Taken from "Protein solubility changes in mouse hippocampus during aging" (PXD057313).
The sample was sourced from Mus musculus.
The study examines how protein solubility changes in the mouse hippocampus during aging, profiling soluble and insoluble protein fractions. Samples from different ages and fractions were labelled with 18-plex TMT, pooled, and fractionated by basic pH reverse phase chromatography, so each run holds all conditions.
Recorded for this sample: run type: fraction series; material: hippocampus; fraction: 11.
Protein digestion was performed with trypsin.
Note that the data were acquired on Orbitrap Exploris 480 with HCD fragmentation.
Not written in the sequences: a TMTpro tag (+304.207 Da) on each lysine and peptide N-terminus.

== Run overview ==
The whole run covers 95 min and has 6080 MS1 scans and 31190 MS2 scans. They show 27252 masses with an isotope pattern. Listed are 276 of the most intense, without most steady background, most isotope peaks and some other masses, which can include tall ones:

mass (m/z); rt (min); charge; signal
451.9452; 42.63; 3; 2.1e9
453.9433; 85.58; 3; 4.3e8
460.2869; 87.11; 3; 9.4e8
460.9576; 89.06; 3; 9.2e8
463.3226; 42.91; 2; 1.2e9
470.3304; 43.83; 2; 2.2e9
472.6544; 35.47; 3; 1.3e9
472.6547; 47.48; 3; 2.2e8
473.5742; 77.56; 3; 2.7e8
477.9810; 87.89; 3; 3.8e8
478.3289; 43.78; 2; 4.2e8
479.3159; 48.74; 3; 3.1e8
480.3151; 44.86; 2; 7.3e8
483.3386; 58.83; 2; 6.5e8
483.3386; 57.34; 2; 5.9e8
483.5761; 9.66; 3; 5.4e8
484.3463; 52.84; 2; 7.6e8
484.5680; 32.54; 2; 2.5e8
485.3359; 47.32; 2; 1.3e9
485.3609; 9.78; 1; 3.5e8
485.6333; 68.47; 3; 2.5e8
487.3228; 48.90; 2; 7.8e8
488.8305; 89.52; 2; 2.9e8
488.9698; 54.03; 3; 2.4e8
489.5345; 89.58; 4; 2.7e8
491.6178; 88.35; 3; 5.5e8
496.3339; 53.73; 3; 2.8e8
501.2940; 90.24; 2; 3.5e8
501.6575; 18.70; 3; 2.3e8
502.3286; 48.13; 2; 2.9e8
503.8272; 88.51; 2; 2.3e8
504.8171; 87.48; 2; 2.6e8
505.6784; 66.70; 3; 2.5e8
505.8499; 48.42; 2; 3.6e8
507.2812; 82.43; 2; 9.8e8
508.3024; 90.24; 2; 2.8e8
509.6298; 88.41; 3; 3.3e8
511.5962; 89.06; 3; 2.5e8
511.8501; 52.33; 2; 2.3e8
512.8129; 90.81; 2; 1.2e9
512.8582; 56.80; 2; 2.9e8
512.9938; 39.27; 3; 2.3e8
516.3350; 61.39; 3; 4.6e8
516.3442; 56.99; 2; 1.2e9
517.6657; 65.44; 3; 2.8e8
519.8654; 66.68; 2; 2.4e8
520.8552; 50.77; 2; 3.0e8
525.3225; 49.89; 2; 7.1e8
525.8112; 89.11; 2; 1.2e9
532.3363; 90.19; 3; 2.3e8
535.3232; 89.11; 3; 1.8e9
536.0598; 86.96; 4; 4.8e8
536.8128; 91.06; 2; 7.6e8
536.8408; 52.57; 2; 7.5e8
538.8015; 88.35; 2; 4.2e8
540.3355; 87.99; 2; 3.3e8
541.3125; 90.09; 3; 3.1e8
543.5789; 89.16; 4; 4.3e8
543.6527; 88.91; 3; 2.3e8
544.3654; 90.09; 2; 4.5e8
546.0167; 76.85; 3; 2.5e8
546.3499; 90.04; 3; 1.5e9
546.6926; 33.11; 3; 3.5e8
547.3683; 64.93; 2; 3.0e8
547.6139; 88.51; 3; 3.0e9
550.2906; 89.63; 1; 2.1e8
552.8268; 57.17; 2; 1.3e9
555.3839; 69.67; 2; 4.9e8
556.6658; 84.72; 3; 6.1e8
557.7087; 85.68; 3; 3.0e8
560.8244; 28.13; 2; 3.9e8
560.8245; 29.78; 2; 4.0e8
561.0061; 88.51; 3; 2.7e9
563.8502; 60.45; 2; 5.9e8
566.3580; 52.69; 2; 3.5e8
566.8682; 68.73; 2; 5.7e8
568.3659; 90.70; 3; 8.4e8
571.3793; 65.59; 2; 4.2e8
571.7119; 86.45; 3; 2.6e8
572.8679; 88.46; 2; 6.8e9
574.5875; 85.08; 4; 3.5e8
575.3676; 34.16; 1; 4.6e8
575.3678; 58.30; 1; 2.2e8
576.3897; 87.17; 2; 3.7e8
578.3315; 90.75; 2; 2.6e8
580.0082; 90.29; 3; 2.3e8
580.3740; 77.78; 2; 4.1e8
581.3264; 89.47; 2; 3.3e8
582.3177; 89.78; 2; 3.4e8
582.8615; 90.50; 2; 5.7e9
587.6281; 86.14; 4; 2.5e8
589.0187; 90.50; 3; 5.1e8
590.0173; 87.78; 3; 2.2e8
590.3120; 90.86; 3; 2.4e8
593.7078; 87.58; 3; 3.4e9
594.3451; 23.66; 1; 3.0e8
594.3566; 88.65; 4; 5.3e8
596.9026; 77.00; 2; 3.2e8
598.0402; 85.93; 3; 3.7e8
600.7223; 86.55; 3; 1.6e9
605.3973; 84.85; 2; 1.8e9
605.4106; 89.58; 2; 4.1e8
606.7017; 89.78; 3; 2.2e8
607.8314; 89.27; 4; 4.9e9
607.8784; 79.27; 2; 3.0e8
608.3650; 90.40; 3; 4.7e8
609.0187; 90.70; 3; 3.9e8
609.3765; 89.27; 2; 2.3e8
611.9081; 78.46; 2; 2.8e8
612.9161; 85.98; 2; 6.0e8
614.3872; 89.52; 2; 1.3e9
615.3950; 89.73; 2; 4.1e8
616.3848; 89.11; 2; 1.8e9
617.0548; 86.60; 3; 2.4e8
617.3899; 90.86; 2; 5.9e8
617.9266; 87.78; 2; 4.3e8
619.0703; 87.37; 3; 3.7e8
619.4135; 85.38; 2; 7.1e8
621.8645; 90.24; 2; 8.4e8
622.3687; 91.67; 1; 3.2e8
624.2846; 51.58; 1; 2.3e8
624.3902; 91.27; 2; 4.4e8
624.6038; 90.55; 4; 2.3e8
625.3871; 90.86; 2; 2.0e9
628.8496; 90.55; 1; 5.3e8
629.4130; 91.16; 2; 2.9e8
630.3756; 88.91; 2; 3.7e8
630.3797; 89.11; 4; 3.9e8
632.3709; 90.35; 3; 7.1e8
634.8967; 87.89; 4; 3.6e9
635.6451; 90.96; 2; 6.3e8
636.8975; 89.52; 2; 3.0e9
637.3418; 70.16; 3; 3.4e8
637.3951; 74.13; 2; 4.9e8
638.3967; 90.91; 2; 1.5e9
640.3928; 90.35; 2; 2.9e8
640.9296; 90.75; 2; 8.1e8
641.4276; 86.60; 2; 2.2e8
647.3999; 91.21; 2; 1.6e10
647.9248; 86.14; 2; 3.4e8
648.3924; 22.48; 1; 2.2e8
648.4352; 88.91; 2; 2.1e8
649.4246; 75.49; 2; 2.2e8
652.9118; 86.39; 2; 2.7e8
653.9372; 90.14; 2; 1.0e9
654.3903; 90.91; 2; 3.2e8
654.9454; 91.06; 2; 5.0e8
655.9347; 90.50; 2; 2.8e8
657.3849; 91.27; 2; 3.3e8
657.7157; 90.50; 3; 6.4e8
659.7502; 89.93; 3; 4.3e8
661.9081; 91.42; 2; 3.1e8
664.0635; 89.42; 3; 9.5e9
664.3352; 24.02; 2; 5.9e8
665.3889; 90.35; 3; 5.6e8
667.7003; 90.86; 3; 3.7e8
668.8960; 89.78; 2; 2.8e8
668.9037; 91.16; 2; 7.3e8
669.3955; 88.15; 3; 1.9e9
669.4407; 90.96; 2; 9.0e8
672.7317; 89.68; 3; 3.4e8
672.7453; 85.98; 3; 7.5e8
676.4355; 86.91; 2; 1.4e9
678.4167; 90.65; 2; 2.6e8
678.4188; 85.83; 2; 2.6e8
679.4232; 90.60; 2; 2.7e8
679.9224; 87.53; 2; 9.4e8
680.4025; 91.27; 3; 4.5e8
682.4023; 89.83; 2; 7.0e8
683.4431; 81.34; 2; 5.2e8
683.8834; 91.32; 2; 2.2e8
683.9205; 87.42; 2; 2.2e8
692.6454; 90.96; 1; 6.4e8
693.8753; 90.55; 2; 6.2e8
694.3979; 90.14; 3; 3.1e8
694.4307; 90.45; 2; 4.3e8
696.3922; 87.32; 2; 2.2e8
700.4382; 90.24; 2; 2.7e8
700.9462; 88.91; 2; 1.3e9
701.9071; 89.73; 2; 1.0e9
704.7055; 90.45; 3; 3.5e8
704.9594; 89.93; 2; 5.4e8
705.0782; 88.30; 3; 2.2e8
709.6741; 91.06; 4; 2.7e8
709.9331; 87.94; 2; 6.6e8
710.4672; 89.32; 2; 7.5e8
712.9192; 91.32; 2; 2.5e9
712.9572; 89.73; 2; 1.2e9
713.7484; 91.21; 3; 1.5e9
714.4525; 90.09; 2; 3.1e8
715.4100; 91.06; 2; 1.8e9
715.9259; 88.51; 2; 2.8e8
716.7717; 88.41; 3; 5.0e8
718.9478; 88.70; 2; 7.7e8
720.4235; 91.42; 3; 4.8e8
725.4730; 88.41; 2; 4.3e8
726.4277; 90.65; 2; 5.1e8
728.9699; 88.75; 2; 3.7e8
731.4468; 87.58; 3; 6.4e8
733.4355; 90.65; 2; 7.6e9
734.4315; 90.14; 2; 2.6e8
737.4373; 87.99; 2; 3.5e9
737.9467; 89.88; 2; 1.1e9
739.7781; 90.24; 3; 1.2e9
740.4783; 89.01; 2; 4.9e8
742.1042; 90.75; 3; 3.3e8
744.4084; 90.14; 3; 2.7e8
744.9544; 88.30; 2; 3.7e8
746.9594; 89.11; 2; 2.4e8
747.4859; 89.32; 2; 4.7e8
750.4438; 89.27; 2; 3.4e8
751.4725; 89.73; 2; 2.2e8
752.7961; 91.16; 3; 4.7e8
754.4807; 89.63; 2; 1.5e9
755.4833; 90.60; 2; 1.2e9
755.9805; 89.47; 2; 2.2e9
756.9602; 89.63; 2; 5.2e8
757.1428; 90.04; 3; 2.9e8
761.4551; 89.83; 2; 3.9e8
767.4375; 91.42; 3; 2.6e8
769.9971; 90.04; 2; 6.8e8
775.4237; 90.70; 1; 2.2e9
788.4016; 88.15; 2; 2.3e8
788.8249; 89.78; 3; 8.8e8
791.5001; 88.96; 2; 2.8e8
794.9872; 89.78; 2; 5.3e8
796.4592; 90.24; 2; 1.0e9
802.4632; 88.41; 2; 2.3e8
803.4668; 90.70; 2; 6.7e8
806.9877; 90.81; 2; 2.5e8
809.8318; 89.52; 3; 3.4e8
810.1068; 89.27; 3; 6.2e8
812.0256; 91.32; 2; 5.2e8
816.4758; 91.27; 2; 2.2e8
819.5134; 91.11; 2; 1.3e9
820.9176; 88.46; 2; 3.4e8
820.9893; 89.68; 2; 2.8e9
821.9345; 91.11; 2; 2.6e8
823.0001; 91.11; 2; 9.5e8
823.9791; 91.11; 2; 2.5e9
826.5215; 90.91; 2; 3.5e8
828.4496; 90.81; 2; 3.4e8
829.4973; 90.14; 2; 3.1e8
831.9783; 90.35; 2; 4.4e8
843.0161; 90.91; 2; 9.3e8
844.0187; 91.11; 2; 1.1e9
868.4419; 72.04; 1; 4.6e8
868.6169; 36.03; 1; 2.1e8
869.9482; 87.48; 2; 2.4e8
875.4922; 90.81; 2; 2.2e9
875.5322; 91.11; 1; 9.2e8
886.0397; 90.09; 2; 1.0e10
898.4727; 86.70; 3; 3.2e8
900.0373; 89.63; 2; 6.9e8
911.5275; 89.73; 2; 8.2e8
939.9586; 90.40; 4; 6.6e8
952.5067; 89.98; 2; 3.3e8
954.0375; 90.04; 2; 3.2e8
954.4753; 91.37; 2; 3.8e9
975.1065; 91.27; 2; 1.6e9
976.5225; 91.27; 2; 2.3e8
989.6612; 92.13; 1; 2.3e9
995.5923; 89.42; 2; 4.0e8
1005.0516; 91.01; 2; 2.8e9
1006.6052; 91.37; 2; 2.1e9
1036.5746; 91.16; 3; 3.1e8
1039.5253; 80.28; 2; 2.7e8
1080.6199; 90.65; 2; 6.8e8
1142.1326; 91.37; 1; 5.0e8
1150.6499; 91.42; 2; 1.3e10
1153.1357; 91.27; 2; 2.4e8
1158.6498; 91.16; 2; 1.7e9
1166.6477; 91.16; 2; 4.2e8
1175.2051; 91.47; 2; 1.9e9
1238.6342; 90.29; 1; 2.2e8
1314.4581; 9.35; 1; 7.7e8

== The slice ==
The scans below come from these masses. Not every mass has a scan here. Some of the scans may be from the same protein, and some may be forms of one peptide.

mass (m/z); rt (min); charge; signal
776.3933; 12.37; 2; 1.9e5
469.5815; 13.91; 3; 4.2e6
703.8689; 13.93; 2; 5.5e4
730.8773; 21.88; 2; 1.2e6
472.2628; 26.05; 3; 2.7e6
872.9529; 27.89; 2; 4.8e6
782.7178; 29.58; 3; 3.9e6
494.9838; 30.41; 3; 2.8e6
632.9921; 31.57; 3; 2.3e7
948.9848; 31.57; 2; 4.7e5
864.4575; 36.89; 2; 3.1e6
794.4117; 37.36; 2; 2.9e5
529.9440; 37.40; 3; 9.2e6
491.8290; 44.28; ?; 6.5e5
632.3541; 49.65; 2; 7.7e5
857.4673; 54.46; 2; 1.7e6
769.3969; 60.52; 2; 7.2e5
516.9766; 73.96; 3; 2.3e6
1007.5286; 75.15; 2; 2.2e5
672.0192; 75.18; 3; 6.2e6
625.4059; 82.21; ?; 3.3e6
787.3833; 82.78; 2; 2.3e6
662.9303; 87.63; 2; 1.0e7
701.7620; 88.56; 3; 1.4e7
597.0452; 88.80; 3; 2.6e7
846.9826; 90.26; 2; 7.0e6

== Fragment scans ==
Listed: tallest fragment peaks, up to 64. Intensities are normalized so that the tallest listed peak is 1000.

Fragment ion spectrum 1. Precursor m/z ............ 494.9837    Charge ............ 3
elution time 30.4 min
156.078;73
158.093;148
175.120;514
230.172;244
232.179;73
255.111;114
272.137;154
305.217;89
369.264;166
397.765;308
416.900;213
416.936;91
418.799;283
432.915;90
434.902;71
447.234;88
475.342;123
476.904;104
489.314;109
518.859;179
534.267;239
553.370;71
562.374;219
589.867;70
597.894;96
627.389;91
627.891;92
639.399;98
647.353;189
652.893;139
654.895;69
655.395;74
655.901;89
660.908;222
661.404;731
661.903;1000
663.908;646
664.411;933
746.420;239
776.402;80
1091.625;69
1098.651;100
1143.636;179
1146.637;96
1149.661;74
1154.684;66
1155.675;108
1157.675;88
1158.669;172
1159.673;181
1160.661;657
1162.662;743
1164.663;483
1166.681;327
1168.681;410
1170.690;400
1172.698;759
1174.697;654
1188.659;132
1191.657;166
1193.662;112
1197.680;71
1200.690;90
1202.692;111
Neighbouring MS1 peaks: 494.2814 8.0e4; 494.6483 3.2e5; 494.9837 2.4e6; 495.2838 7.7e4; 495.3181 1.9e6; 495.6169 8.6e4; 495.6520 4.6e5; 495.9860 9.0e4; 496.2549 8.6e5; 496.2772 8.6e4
Peptide matches:
- KVISSANR [very high]
Assigned peaks:
ion	m/z
y1	175.12
y4	447.23
y5	534.27
y6	647.35
y7	746.42
b1(2+)	369.26
b2(2+)	418.80
b3(2+)	475.34
b4(2+)	518.86
b5(2+)	562.37
b6(2+)	597.89
y1-17	158.09
y2-17	272.14
b5-18(2+)	553.37
whole tag	305.22

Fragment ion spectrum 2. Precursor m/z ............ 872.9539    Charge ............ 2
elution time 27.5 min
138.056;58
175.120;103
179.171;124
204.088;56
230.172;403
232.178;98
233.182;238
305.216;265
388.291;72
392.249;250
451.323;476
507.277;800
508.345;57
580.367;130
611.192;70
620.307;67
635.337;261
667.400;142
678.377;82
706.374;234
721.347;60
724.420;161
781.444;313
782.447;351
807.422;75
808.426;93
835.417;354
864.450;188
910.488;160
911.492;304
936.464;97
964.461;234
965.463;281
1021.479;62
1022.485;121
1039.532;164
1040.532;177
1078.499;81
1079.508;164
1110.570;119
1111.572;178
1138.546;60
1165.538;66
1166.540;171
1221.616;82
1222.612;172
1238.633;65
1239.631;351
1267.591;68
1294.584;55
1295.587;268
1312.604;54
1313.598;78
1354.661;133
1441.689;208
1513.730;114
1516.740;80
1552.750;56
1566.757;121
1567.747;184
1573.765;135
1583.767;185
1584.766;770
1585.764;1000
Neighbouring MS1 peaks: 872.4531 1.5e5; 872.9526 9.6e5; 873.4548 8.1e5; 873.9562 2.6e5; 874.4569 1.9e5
Peptide matches:
- SDQAEEGGSEK [very high]
Assigned peaks:
ion	m/z
y1	451.32
y2	580.37
y3	667.40
y4	724.42
y5	781.44
y6	910.49
y7	1039.53
y8	1110.57
y9	1238.63
b1	392.25
b2	507.28
b3	635.34
b4	706.37
b5	835.42
b6	964.46
b7	1021.48
b8	1078.50
b9	1165.54
b10	1294.58
a4	678.38
a5	807.42
a6	936.46
whole tag	305.22
b6+i	965.46
y7+i	1040.53

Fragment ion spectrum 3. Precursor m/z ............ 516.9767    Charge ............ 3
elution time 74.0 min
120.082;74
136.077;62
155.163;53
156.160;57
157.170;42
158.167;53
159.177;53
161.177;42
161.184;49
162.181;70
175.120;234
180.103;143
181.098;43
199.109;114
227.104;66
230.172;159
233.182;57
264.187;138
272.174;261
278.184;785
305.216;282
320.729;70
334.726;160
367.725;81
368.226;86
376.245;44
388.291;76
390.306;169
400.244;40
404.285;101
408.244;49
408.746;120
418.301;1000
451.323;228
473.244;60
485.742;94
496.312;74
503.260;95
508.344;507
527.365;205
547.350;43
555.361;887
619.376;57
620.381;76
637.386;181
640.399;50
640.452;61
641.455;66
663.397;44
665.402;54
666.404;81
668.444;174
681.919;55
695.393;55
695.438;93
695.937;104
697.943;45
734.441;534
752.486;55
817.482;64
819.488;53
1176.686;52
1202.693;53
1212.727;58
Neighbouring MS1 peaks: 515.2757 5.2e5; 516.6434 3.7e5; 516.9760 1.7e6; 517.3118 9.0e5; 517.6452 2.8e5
Peptide matches:
- LHLM(ox)PEGK [very high]
Assigned peaks:
ion	m/z
y1	451.32
y2	508.34
y3	637.39
y4	734.44
y4(2+)	367.73
b1	418.30
b2	555.36
b2(2+)	278.18
b3	668.44
b3(2+)	334.73
b4(2+)	408.24
y3-18	619.38
y5-64	817.48
a1	390.31
a2	527.37
a3	640.45
internal-PE-28	199.11
internal-PE	227.10
whole tag	305.22

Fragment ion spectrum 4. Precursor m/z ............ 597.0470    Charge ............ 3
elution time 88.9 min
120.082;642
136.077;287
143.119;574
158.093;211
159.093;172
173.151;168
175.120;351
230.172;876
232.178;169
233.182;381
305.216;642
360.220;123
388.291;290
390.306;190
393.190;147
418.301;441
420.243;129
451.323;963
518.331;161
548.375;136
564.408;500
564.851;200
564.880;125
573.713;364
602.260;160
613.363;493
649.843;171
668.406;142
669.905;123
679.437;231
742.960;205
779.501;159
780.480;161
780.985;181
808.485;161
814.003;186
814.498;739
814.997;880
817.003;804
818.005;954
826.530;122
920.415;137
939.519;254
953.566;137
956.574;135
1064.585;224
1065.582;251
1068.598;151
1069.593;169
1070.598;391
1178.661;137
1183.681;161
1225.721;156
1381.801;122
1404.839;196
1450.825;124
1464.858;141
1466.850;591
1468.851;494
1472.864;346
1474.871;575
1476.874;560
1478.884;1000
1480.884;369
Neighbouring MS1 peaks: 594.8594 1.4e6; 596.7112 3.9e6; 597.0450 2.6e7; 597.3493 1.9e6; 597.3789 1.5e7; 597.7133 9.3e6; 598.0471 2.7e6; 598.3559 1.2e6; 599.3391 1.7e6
Peptide matches:
- LKMEDIK [very high]
Assigned peaks:
ion	m/z
y1	451.32
y2	564.41
y3	679.44
y4	808.49
y5	939.52
b1	418.30
b5	1225.72
b5(2+)	613.36
b6(2+)	669.91
a1	390.31
whole tag	305.22

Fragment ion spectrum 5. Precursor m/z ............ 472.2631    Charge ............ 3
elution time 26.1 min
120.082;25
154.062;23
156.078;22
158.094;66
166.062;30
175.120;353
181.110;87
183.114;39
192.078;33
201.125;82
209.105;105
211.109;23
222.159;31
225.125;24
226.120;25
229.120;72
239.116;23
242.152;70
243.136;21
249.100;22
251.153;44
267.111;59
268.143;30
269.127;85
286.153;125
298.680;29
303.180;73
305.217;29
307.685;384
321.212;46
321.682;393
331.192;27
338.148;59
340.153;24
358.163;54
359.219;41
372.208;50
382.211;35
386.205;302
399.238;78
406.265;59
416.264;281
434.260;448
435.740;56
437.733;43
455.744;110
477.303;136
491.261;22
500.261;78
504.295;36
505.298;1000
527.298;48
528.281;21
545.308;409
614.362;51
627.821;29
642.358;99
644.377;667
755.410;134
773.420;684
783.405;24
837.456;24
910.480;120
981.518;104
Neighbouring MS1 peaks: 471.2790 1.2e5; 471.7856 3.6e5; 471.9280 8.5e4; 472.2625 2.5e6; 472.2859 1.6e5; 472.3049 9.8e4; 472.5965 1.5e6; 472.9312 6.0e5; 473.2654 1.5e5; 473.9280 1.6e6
Peptide matches:
- EAHEVELQR [very high]
Assigned peaks:
ion	m/z
y1	175.12
y2	303.18
y3	416.26
y4	545.31
y5	644.38
y6	773.42
y7	910.48
y7(2+)	455.74
y8	981.52
y8(2+)	491.26
b1	434.26
b2	505.30
b3	642.36
b3(2+)	321.68
b4(2+)	386.21
b5(2+)	435.74
b6(2+)	500.26
y1-17	158.09
y2-17	286.15
y3-17	399.24
y4-18	527.30
y4-17	528.28
y6-18	755.41
a1	406.27
a2	477.30
a3	614.36
internal-AH-28	181.11
internal-EV-28	201.13
internal-AH	209.11
internal-EV-18	211.11
internal-EL-18	225.13
internal-EV	229.12
internal-HE-28	239.12
internal-LQ	242.15
internal-EL	243.14
internal-HE-18	249.10
internal-HE	267.11
internal-AHE	338.15
internal-EVE-18	340.15
internal-EVE	358.16
whole tag	305.22

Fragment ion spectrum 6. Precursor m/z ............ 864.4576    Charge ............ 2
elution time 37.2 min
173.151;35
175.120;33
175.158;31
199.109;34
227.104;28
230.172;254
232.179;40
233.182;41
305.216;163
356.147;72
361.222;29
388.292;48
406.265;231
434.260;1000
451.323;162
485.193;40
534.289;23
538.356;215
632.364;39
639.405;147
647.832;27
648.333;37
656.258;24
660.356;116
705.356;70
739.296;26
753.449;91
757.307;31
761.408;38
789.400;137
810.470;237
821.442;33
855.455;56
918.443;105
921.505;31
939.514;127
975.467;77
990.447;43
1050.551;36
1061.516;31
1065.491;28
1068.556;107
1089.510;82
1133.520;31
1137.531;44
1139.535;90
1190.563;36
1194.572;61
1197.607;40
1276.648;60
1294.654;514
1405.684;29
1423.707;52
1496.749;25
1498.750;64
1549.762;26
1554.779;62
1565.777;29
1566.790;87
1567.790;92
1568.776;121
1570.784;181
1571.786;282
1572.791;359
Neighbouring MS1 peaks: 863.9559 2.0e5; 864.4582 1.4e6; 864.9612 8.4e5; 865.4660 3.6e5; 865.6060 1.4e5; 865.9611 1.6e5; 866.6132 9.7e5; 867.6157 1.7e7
Peptide matches:
- EPEEEGNTSK [very high]
Assigned peaks:
ion	m/z
y1	451.32
y2	538.36
y3	639.41
y4	753.45
y5	810.47
y6	939.51
y7	1068.56
y8	1197.61
y9	1294.65
y9(2+)	647.83
b1	434.26
b3	660.36
b4	789.40
b5	918.44
b6	975.47
b7	1089.51
b8	1190.56
y6-18	921.51
y7-18	1050.55
y9-18	1276.65
a1	406.27
a3	632.36
a4	761.41
a7	1061.52
p-18(2+)	855.46
internal-PE-28	199.11
internal-PE	227.10
internal-PEE	356.15
internal-PEEE	485.19
internal-PEEEGN	656.26
whole tag	305.22
y9(2+)+i	648.33

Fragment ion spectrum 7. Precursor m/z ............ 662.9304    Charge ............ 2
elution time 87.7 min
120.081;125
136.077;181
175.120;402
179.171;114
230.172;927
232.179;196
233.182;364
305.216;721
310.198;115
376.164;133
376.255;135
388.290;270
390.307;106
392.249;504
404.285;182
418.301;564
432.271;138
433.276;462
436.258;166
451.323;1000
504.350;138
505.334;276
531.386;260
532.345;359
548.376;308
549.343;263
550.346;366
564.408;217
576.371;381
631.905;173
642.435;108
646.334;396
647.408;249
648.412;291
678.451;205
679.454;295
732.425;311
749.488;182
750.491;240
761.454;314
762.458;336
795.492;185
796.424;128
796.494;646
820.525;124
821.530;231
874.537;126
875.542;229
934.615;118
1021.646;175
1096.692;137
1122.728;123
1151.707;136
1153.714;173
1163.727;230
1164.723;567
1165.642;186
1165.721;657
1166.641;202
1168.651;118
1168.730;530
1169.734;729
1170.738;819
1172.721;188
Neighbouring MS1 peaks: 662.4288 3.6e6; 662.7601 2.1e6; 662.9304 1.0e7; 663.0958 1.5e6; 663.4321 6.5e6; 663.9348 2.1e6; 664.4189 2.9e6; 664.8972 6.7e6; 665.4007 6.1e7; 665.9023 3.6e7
Peptide matches:
- SLAANLK [very high]
Assigned peaks:
ion	m/z
y1	451.32
y2	564.41
y3	678.45
y4	749.49
y5	820.53
b1	392.25
b2	505.33
b3	576.37
b4	647.41
b5	761.45
b6	874.54
a3	548.38
whole tag	305.22

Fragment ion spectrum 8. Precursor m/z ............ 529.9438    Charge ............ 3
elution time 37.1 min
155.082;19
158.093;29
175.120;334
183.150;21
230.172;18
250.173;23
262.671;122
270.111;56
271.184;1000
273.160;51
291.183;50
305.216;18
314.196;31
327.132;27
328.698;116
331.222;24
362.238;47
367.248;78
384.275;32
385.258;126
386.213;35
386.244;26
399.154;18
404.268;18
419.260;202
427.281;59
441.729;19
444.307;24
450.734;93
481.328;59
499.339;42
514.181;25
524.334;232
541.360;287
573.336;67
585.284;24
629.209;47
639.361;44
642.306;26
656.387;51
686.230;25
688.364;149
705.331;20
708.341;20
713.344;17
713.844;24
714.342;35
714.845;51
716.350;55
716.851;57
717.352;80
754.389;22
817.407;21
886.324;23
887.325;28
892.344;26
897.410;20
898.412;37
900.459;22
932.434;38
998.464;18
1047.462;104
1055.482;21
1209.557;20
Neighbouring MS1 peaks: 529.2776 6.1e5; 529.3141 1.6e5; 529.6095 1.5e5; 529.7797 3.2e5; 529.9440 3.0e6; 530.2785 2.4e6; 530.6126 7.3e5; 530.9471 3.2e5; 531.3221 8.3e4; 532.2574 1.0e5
Peptide matches:
- GGPGDEDDPLRR [very high]
Assigned peaks:
ion	m/z
y1	175.12
y2	331.22
y3	444.31
y4	541.36
y4(2+)	271.18
y5	656.39
y5(2+)	328.70
y6(2+)	386.21
y7	900.46
y7(2+)	450.73
y10(2+)	585.28
b1	362.24
b2	419.26
b4	573.34
b5	688.36
b6	817.41
b7	932.43
b8	1047.46
y1-17	158.09
y2-17	314.20
y3-17	427.28
y4-17	524.33
y4-17(2+)	262.67
y5-17	639.36
y6-17	754.39
y7-18(2+)	441.73
y8-17	998.46
y9-17	1055.48
y11-17	1209.56
internal-GP	155.08
internal-PGD	270.11
internal-GPGD	327.13
internal-PLR	367.25
internal-PGDE	399.15
internal-PGDED	514.18
internal-PGDEDD	629.21
whole tag	305.22

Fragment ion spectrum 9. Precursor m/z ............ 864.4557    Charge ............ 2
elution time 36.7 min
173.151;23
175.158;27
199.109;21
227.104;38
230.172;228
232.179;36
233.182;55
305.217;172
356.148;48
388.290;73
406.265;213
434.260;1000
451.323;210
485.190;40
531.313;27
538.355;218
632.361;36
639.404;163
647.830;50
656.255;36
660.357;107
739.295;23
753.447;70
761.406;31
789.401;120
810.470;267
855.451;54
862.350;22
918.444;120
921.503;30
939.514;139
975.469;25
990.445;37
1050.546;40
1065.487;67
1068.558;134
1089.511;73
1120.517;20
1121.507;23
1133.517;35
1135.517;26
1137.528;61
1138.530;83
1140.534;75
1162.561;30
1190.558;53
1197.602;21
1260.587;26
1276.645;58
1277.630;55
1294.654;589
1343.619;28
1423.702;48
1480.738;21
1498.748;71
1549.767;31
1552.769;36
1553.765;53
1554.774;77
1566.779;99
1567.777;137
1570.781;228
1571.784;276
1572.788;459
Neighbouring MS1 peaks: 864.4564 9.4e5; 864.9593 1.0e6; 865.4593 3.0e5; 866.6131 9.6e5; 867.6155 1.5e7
The same precursor as scan 6 and at about the same time. Recurring here: that scan's y3, y4, y5, y6, y7, y8, y9 and y9(2+).
Peptide matches:
- EPEEEGNTSK [very high]
Assigned peaks:
ion	m/z
y1	451.32
y2	538.36
y3	639.40
y4	753.45
y5	810.47
y6	939.51
y7	1068.56
y8	1197.60
y9	1294.65
y9(2+)	647.83
b1	434.26
b2	531.31
b3	660.36
b4	789.40
b5	918.44
b6	975.47
b7	1089.51
b8	1190.56
y6-18	921.50
y7-18	1050.55
y9-18	1276.65
y9-17	1277.63
a1	406.27
a3	632.36
a4	761.41
a8	1162.56
p-18(2+)	855.45
internal-PE-28	199.11
internal-PE	227.10
internal-PEE	356.15
internal-PEEE	485.19
internal-PEEEGN	656.26
whole tag	305.22

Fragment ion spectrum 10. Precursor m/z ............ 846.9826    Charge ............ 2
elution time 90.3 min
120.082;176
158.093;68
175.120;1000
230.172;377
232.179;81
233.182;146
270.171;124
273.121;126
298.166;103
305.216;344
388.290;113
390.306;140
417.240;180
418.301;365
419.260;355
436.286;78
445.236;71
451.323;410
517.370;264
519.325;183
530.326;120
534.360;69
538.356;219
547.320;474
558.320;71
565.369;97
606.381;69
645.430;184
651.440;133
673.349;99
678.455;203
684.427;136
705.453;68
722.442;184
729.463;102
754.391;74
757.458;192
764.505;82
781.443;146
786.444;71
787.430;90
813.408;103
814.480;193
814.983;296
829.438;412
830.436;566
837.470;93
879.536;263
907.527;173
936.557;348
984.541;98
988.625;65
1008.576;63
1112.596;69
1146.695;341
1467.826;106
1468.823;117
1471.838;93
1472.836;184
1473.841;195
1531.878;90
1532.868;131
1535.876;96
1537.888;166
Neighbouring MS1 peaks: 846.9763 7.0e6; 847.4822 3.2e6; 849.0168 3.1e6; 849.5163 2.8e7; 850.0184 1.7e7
Peptide matches:
- LVQFDTSM(ox)K [very high]
Assigned peaks:
ion	m/z
y1	451.32
y4	786.44
b1	418.30
b2	517.37
b3	645.43
b5	907.53
b6	1008.58
y2-64	534.36
y4-64	722.44
y5-64	837.47
y6-64	984.54
y7-64	1112.60
a1	390.31
a5	879.54
p-64(2+)	814.98
imm F	120.08
whole tag	305.22

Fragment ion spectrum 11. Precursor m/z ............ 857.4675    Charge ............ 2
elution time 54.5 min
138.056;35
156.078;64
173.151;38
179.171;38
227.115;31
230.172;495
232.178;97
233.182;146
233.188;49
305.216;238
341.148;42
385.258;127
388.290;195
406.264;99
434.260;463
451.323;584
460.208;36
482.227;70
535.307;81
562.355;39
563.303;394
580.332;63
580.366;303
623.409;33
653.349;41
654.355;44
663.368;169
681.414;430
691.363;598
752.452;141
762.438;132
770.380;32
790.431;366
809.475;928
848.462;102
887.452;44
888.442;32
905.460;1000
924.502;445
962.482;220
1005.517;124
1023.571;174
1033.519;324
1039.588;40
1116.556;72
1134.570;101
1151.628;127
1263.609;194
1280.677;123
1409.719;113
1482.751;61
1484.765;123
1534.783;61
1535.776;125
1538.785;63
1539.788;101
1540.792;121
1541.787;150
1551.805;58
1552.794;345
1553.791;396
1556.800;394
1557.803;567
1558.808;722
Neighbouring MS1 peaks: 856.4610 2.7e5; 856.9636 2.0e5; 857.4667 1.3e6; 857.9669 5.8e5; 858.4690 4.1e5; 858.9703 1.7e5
Peptide matches:
- EEQVDGATEK [very high]
Assigned peaks:
ion	m/z
y1	451.32
y2	580.37
y3	681.41
y4	752.45
y5	809.48
y6	924.50
y7	1023.57
y8	1151.63
y9	1280.68
b1	434.26
b2	563.30
b3	691.36
b4	790.43
b5	905.46
b6	962.48
b7	1033.52
b8	1134.57
b9	1263.61
y2-18	562.36
b5-18	887.45
b8-18	1116.56
a1	406.26
a2	535.31
a3	663.37
a4	762.44
p-18(2+)	848.46
whole tag	305.22

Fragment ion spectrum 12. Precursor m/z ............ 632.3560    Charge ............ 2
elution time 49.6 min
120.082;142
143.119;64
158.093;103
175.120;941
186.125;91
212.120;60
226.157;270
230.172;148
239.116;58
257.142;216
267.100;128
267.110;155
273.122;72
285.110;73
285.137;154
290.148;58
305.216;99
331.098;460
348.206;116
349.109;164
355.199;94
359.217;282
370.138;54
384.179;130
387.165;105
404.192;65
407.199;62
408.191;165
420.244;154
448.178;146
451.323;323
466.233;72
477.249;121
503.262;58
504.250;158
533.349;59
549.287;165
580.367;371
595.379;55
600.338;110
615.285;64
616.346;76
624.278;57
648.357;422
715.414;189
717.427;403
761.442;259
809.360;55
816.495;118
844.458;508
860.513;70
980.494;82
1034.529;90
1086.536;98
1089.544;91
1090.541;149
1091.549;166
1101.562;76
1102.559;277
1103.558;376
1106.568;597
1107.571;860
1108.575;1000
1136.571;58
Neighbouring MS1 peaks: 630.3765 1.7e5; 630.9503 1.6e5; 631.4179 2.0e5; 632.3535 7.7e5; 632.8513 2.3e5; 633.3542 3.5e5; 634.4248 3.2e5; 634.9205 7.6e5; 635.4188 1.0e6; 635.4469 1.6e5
Peptide matches:
- DEVIVNDR [high]
Assigned peaks:
ion	m/z
y1	175.12
y2	290.15
y3	404.19
y4	503.26
y5	616.35
y6	715.41
y7	844.46
b1	420.24
b2	549.29
b3	648.36
b4	761.44
b5	860.51
y1-17	158.09
y2-17	273.12
y3-17	387.17
whole tag	305.22

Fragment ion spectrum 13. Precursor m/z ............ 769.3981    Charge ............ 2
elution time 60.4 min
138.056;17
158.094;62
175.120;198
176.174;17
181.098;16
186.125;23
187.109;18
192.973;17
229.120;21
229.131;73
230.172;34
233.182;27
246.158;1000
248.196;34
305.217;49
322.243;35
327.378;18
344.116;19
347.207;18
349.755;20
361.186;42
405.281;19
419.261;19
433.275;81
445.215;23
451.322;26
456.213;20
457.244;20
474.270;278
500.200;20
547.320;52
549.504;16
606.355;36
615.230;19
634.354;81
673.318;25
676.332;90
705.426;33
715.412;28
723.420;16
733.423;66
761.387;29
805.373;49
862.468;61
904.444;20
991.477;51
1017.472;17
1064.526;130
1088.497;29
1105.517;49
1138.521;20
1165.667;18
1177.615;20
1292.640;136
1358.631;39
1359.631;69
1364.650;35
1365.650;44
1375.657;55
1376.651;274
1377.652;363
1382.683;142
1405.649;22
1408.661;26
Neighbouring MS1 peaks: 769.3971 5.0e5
Peptide matches:
- QNSVESDLDAR [very high]
Assigned peaks:
ion	m/z
y1	175.12
y2	246.16
y3	361.19
y4	474.27
y6	676.33
y7	805.37
y8	904.44
y9	991.48
y10	1105.52
b1	433.28
b2	547.32
b3	634.35
b4	733.42
b5	862.47
b7	1064.53
b8	1177.62
b9	1292.64
y1-17	158.09
y2-17	229.13
y4-17	457.24
y10-17	1088.50
b4-18	715.41
a1	405.28
a3	606.36
a4	705.43
internal-SV	187.11
internal-VE	229.12
whole tag	305.22

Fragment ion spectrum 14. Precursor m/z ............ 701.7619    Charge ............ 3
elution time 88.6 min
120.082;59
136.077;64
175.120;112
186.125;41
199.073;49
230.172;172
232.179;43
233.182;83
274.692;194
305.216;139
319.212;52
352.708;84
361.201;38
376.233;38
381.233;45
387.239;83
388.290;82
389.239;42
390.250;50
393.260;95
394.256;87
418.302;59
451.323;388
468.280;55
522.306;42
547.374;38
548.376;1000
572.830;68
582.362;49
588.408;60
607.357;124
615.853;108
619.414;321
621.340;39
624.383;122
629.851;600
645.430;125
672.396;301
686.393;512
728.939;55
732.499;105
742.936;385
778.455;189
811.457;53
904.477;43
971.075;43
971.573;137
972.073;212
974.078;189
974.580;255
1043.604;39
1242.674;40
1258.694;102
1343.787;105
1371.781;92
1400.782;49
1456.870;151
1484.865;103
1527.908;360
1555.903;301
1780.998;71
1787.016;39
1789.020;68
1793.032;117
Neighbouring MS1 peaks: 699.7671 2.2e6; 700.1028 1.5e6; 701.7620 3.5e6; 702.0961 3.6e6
Peptide matches:
- YRPPPQTNLLAPK [very high]
Assigned peaks:
ion	m/z
y1	451.32
y2	548.38
y2(2+)	274.69
y3	619.41
y4	732.50
b1	468.28
b2	624.38
b6	1043.60
b6(2+)	522.31
b7(2+)	572.83
b8	1258.69
b8(2+)	629.85
b9	1371.78
b9(2+)	686.39
b10	1484.87
b10(2+)	742.94
b11	1555.90
b11(2+)	778.46
b2-17	607.36
b3-17(2+)	352.71
b8-17(2+)	621.34
a9	1343.79
a10	1456.87
a11	1527.91
imm Y	136.08
whole tag	305.22

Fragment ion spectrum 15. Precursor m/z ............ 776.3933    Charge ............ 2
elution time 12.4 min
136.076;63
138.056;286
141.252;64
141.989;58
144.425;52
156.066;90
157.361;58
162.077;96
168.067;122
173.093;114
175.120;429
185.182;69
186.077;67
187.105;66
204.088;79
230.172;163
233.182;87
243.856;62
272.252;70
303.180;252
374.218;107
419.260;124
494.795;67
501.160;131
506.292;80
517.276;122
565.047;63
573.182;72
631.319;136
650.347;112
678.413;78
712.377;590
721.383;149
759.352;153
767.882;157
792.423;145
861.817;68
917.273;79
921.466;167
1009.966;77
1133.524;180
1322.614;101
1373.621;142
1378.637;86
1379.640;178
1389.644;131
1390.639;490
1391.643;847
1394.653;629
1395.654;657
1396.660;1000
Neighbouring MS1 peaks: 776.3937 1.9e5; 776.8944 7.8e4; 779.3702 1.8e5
Peptide matches:
- NSGSAAEQEQAR [very high]
Assigned peaks:
ion	m/z
y1	175.12
y3	374.22
y5	631.32
y11	1133.52
b1	419.26
b2	506.29
b4	650.35
b5	721.38
b6	792.42
b7	921.47
p-17(2+)	767.88

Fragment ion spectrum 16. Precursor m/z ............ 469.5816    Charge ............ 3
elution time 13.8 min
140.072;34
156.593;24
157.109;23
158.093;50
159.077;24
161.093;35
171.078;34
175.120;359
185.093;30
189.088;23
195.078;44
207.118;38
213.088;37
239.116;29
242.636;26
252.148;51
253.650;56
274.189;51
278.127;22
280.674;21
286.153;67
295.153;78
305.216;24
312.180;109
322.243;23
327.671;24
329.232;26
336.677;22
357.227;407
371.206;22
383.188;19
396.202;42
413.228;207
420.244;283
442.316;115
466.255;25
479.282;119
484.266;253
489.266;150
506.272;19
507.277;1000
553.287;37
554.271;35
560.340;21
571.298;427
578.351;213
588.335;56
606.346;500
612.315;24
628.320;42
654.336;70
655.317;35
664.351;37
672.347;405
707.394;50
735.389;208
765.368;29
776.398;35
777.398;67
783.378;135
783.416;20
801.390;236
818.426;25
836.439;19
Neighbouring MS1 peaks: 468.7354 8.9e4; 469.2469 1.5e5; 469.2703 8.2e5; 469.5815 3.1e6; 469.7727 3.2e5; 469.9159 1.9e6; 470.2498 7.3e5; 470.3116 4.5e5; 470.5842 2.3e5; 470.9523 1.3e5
Peptide matches:
- DSVETSATHR [very high]
Assigned peaks:
ion	m/z
y1	175.12
y2	312.18
y2(2+)	156.59
y3	413.23
y3(2+)	207.12
y4	484.27
y4(2+)	242.64
y5	571.30
y5(2+)	286.15
y6	672.35
y6(2+)	336.68
y7	801.39
b1	420.24
b2	507.28
b3	606.35
b4	735.39
b5	836.44
y1-18	157.11
y1-17	158.09
y2-17	295.15
y3-17	396.20
y4-18	466.26
y5-18	553.29
y5-17	554.27
y6-18	654.34
y6-17	655.32
y6-18(2+)	327.67
y7-18	783.38
b2-18	489.27
b3-18	588.34
b5-18	818.43
a2	479.28
a3	578.35
a4	707.39
internal-SA	159.08
internal-TS-28	161.09
internal-TS-18	171.08
internal-TS	189.09
internal-TH	239.12
whole tag	305.22

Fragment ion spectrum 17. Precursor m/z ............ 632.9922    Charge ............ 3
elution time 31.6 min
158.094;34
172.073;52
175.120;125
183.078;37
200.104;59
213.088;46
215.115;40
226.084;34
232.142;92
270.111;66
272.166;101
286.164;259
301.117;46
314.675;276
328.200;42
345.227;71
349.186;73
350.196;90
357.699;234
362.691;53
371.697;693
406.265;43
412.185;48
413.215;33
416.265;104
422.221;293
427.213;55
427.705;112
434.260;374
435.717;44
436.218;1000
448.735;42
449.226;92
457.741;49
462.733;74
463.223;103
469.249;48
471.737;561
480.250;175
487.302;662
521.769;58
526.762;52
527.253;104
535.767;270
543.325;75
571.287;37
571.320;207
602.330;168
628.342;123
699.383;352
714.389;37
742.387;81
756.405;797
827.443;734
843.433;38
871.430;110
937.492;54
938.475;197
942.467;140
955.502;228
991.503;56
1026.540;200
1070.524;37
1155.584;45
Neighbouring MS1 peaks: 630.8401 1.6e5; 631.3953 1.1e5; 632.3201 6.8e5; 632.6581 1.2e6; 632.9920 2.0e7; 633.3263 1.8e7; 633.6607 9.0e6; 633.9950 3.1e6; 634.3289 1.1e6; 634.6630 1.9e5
Peptide matches:
- EHGNEAQAGPDAALGR [very high]
Assigned peaks:
ion	m/z
y1	175.12
y2	232.14
y3	345.23
y4	416.27
y5	487.30
y6	602.33
y7	699.38
y7(2+)	350.20
y8	756.41
y9	827.44
y10	955.50
y11	1026.54
y12	1155.58
b1	434.26
b2	571.32
b2(2+)	286.16
b3	628.34
b3(2+)	314.68
b4	742.39
b4(2+)	371.70
b5	871.43
b5(2+)	436.22
b6	942.47
b6(2+)	471.74
b7	1070.52
b7(2+)	535.77
b8(2+)	571.29
y1-17	158.09
y2-17	215.12
y3-17	328.20
y10-18	937.49
y10-17	938.48
y10-18(2+)	469.25
b4-18(2+)	362.69
b5-18(2+)	427.21
b5-17(2+)	427.71
b6-18(2+)	462.73
b6-17(2+)	463.22
b7-18(2+)	526.76
b7-17(2+)	527.25
a1	406.27
a2	543.33
a4	714.39
a5	843.43
internal-GN	172.07
internal-AQ	200.10
internal-PD	213.09
internal-GPD	270.11
internal-GNE	301.12

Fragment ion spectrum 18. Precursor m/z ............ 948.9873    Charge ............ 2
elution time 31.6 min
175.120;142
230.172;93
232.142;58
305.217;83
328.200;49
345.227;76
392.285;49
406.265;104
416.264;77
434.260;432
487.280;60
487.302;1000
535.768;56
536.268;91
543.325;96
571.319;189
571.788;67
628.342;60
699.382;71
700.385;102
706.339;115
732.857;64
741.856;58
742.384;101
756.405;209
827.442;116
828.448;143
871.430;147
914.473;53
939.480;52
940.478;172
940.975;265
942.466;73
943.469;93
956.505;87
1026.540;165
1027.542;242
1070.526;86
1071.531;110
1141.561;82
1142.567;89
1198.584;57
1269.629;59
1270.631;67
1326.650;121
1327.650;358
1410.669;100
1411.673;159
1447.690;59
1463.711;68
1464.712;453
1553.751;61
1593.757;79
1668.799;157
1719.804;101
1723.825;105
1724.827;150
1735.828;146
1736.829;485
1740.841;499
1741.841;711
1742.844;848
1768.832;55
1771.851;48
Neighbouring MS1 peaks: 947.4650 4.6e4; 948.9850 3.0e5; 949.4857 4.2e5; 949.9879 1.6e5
Same neutral mass as scan 17, at another charge and at about the same time. Recurring here: scan 17's y2, y3, y4, y5, y7, y8, y9 and y11.
Peptide matches:
- EHGNEAQAGPDAALGR [very high]
Assigned peaks:
ion	m/z
y1	175.12
y2	232.14
y3	345.23
y4	416.26
y5	487.30
y7	699.38
y8	756.41
y9	827.44
y11	1026.54
y13	1269.63
y14	1326.65
y15	1463.71
b1	434.26
b2	571.32
b3	628.34
b4	742.38
b5	871.43
b6	942.47
b7	1070.53
b8	1141.56
b9	1198.58
b11	1410.67
y3-17	328.20
a1	406.27
a2	543.33
a6	914.47
p-17(2+)	940.48
whole tag	305.22
p-17(2+)+i	940.98
b7+i	1071.53
b8+i	1142.57
y13+i	1270.63
b11+i	1411.67

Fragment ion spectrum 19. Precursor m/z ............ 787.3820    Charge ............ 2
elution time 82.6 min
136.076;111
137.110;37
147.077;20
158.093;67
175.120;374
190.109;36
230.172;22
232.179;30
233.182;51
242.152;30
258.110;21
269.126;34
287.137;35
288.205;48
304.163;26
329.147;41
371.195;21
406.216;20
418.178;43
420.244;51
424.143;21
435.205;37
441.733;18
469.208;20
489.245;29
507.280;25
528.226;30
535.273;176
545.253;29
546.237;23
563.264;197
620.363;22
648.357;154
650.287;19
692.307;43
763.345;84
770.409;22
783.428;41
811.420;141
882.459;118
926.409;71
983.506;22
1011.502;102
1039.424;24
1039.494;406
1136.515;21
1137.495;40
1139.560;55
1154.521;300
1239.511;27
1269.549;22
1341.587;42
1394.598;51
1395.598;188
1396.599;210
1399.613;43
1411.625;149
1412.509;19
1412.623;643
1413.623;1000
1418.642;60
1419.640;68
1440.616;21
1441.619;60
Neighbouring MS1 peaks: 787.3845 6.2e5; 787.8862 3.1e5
Peptide matches:
- DDLYAEQMER [very high]
Assigned peaks:
ion	m/z
y1	175.12
y2	304.16
y3	435.21
y4	563.26
y5	692.31
y6	763.35
y7	926.41
y8	1039.49
y9	1154.52
b1	420.24
b2	535.27
b3	648.36
b4	811.42
b5	882.46
b6	1011.50
b7	1139.56
y1-17	158.09
y2-17	287.14
y3-17	418.18
y4-18	545.25
y4-17	546.24
y9-18	1136.52
y9-17	1137.50
a2	507.28
a3	620.36
a4	783.43
a6	983.51
internal-EQ	258.11
internal-AEQ	329.15
imm Y	136.08

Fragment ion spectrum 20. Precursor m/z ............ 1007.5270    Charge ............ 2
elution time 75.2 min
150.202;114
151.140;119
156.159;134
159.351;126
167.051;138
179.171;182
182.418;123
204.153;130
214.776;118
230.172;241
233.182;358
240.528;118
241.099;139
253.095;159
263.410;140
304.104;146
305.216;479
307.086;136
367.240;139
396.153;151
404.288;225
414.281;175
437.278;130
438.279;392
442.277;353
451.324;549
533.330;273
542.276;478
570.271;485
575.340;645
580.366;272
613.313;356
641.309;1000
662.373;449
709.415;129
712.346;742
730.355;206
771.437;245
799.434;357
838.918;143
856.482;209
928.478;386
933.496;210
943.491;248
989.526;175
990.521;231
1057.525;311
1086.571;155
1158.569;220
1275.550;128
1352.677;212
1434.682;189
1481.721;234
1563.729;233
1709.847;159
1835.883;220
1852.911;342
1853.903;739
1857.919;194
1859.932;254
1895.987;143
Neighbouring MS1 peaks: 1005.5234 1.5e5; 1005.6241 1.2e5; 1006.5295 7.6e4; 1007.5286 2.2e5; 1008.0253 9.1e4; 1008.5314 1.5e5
Peptide matches:
- VEEHEETFEEK [very high]
Assigned peaks:
ion	m/z
y1	451.32
y2	580.37
y3	709.42
y4	856.48
y6	1086.57
y8	1352.68
y9	1481.72
b1	404.29
b2	533.33
b3	662.37
b4	799.43
b5	928.48
b6	1057.53
b7	1158.57
b9	1434.68
b10	1563.73
a4	771.44
internal-EEH	396.15
whole tag	305.22

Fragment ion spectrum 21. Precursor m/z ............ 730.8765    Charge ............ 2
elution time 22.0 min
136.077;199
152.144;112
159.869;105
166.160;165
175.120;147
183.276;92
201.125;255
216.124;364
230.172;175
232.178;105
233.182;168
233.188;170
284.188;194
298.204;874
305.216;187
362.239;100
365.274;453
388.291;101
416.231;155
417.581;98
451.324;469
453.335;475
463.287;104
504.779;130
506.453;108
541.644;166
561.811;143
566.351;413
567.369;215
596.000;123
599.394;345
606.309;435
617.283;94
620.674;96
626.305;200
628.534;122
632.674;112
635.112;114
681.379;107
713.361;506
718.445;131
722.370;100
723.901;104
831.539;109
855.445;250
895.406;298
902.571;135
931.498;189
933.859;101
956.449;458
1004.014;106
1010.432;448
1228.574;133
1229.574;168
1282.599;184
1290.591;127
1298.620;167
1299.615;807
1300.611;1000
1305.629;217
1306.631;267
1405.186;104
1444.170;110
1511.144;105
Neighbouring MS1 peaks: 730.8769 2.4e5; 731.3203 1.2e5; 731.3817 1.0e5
Peptide matches:
- GEDSSDDK [high]
Assigned peaks:
ion	m/z
y1	451.32
y2	566.35
y3	681.38
y5	855.45
b1	362.24
b3	606.31
b6	895.41
b7	1010.43
a2	463.29
p-17(2+)	722.37
whole tag	305.22

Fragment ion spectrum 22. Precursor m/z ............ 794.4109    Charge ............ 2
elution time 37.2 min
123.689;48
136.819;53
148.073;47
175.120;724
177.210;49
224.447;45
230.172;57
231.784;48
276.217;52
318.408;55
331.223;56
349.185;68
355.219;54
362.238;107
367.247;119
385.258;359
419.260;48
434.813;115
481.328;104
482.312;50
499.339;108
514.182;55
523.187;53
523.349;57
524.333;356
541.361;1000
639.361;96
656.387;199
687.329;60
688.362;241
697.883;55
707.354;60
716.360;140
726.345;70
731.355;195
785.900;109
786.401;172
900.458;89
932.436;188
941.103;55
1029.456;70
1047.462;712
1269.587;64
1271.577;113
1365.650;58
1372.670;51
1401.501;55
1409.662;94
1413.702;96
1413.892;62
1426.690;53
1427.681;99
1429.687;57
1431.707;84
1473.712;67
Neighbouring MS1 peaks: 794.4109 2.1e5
Same neutral mass as scan 8, at another charge and at about the same time. Shared peaks include scan 8's b5, b7, b8, y1, y2, y4, y5 and y7.
Peptide matches:
- GGPGDEDDPLRR [very high]
Assigned peaks:
ion	m/z
y1	175.12
y2	331.22
y4	541.36
y5	656.39
y7	900.46
b1	362.24
b2	419.26
b5	688.36
b7	932.44
b8	1047.46
b11	1413.70
b11(2+)	707.35
y4-18	523.35
y4-17	524.33
y5-17	639.36
b8-18	1029.46
p-17(2+)	785.90
internal-PLR	367.25
internal-PGDED	514.18
p-17(2+)+i	786.40

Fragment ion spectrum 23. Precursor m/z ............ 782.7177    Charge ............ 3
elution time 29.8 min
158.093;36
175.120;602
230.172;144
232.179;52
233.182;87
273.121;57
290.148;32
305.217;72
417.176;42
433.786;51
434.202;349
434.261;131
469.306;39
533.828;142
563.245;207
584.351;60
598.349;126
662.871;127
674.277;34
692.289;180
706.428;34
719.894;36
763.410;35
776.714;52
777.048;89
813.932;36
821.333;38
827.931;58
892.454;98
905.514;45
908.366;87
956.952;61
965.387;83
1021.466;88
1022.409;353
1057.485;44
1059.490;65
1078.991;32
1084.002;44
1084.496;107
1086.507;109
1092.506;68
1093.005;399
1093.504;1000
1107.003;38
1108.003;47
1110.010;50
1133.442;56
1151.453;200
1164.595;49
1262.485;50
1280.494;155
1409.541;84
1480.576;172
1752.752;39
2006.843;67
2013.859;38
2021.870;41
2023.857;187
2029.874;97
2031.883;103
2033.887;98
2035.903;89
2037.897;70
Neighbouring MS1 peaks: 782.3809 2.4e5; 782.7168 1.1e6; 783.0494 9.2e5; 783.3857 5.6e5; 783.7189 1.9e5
Peptide matches:
- EKAEEEGGSEEEGSDR [very high]
Assigned peaks:
ion	m/z
y1	175.12
y2	290.15
y4	434.20
y5	563.25
y6	692.29
y7	821.33
y8	908.37
y9	965.39
y10	1022.41
y11	1151.45
y12	1280.49
y13	1409.54
y14	1480.58
y15(2+)	956.95
b1	434.26
b2(2+)	433.79
b3(2+)	469.31
b4(2+)	533.83
b5(2+)	598.35
b6(2+)	662.87
b8(2+)	719.89
b9(2+)	763.41
b10(2+)	827.93
b11(2+)	892.45
b15(2+)	1086.51
y1-17	158.09
y2-17	273.12
y4-17	417.18
y6-18	674.28
y11-18	1133.44
y12-18	1262.49
p-18(3+)	776.71
p-17(3+)	777.05
whole tag	305.22

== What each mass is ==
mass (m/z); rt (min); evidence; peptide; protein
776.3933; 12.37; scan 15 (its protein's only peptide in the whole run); NSGSAAEQEQAR; Cnnm1 (rests on one peptide)
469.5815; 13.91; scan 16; DSVETSATHR; Dst
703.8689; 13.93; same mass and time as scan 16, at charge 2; DSVETSATHR; Dst
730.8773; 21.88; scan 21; GEDSSDDK; Nefm
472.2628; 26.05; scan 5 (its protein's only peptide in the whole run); EAHEVELQR; Nop53 (rests on one peptide)
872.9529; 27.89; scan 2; SDQAEEGGSEK; Nefm
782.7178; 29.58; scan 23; EKAEEEGGSEEEGSDR; Nefm
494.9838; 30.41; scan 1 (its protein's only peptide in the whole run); KVISSANR; Rpl8 (rests on one peptide)
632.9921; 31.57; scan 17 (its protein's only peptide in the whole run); EHGNEAQAGPDAALGR; Bpnt1 (rests on one peptide)
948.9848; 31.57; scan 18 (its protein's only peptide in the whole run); EHGNEAQAGPDAALGR; Bpnt1 (rests on one peptide)
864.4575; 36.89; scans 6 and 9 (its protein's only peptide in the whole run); EPEEEGNTSK; Rab3gap2 (rests on one peptide)
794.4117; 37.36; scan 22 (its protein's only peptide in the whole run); GGPGDEDDPLRR; Slc4a1 (rests on one peptide)
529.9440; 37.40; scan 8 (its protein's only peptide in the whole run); GGPGDEDDPLRR; Slc4a1 (rests on one peptide)
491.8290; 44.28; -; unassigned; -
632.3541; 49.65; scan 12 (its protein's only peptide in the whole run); DEVIVNDR; Fuca1 (rests on one peptide)
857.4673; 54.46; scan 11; EEQVDGATEK; Dst
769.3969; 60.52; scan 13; QNSVESDLDAR; Bptf
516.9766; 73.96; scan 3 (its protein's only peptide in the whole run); LHLM(ox)PEGK; Bphl (rests on one peptide)
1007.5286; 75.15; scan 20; VEEHEETFEEK; Nefm
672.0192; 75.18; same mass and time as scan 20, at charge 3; VEEHEETFEEK; Nefm
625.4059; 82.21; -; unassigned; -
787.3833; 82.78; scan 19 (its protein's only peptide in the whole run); DDLYAEQMER; Supt16h (rests on one peptide)
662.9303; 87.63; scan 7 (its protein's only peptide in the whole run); SLAANLK; Tbcd (rests on one peptide)
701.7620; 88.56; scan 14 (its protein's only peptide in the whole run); YRPPPQTNLLAPK; Ptk2b (rests on one peptide)
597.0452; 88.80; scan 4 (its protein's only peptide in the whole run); LKMEDIK; Rufy1 (rests on one peptide)
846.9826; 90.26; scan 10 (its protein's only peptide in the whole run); LVQFDTSM(ox)K; Mtarc2 (rests on one peptide)

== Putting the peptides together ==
- Scans 2, 20, 21 and 23: 4 peptides of Neurofilament medium polypeptide (Nefm, P08553). These scans cover residues 537-547, 707-722, 776-783 and 815-825 of its 848 residues.
- Scans 11 and 16: 2 peptides of Dystonin (Dst, Q91ZU6). These scans cover residues 3934-3943 and 5204-5213 of its 7393 residues.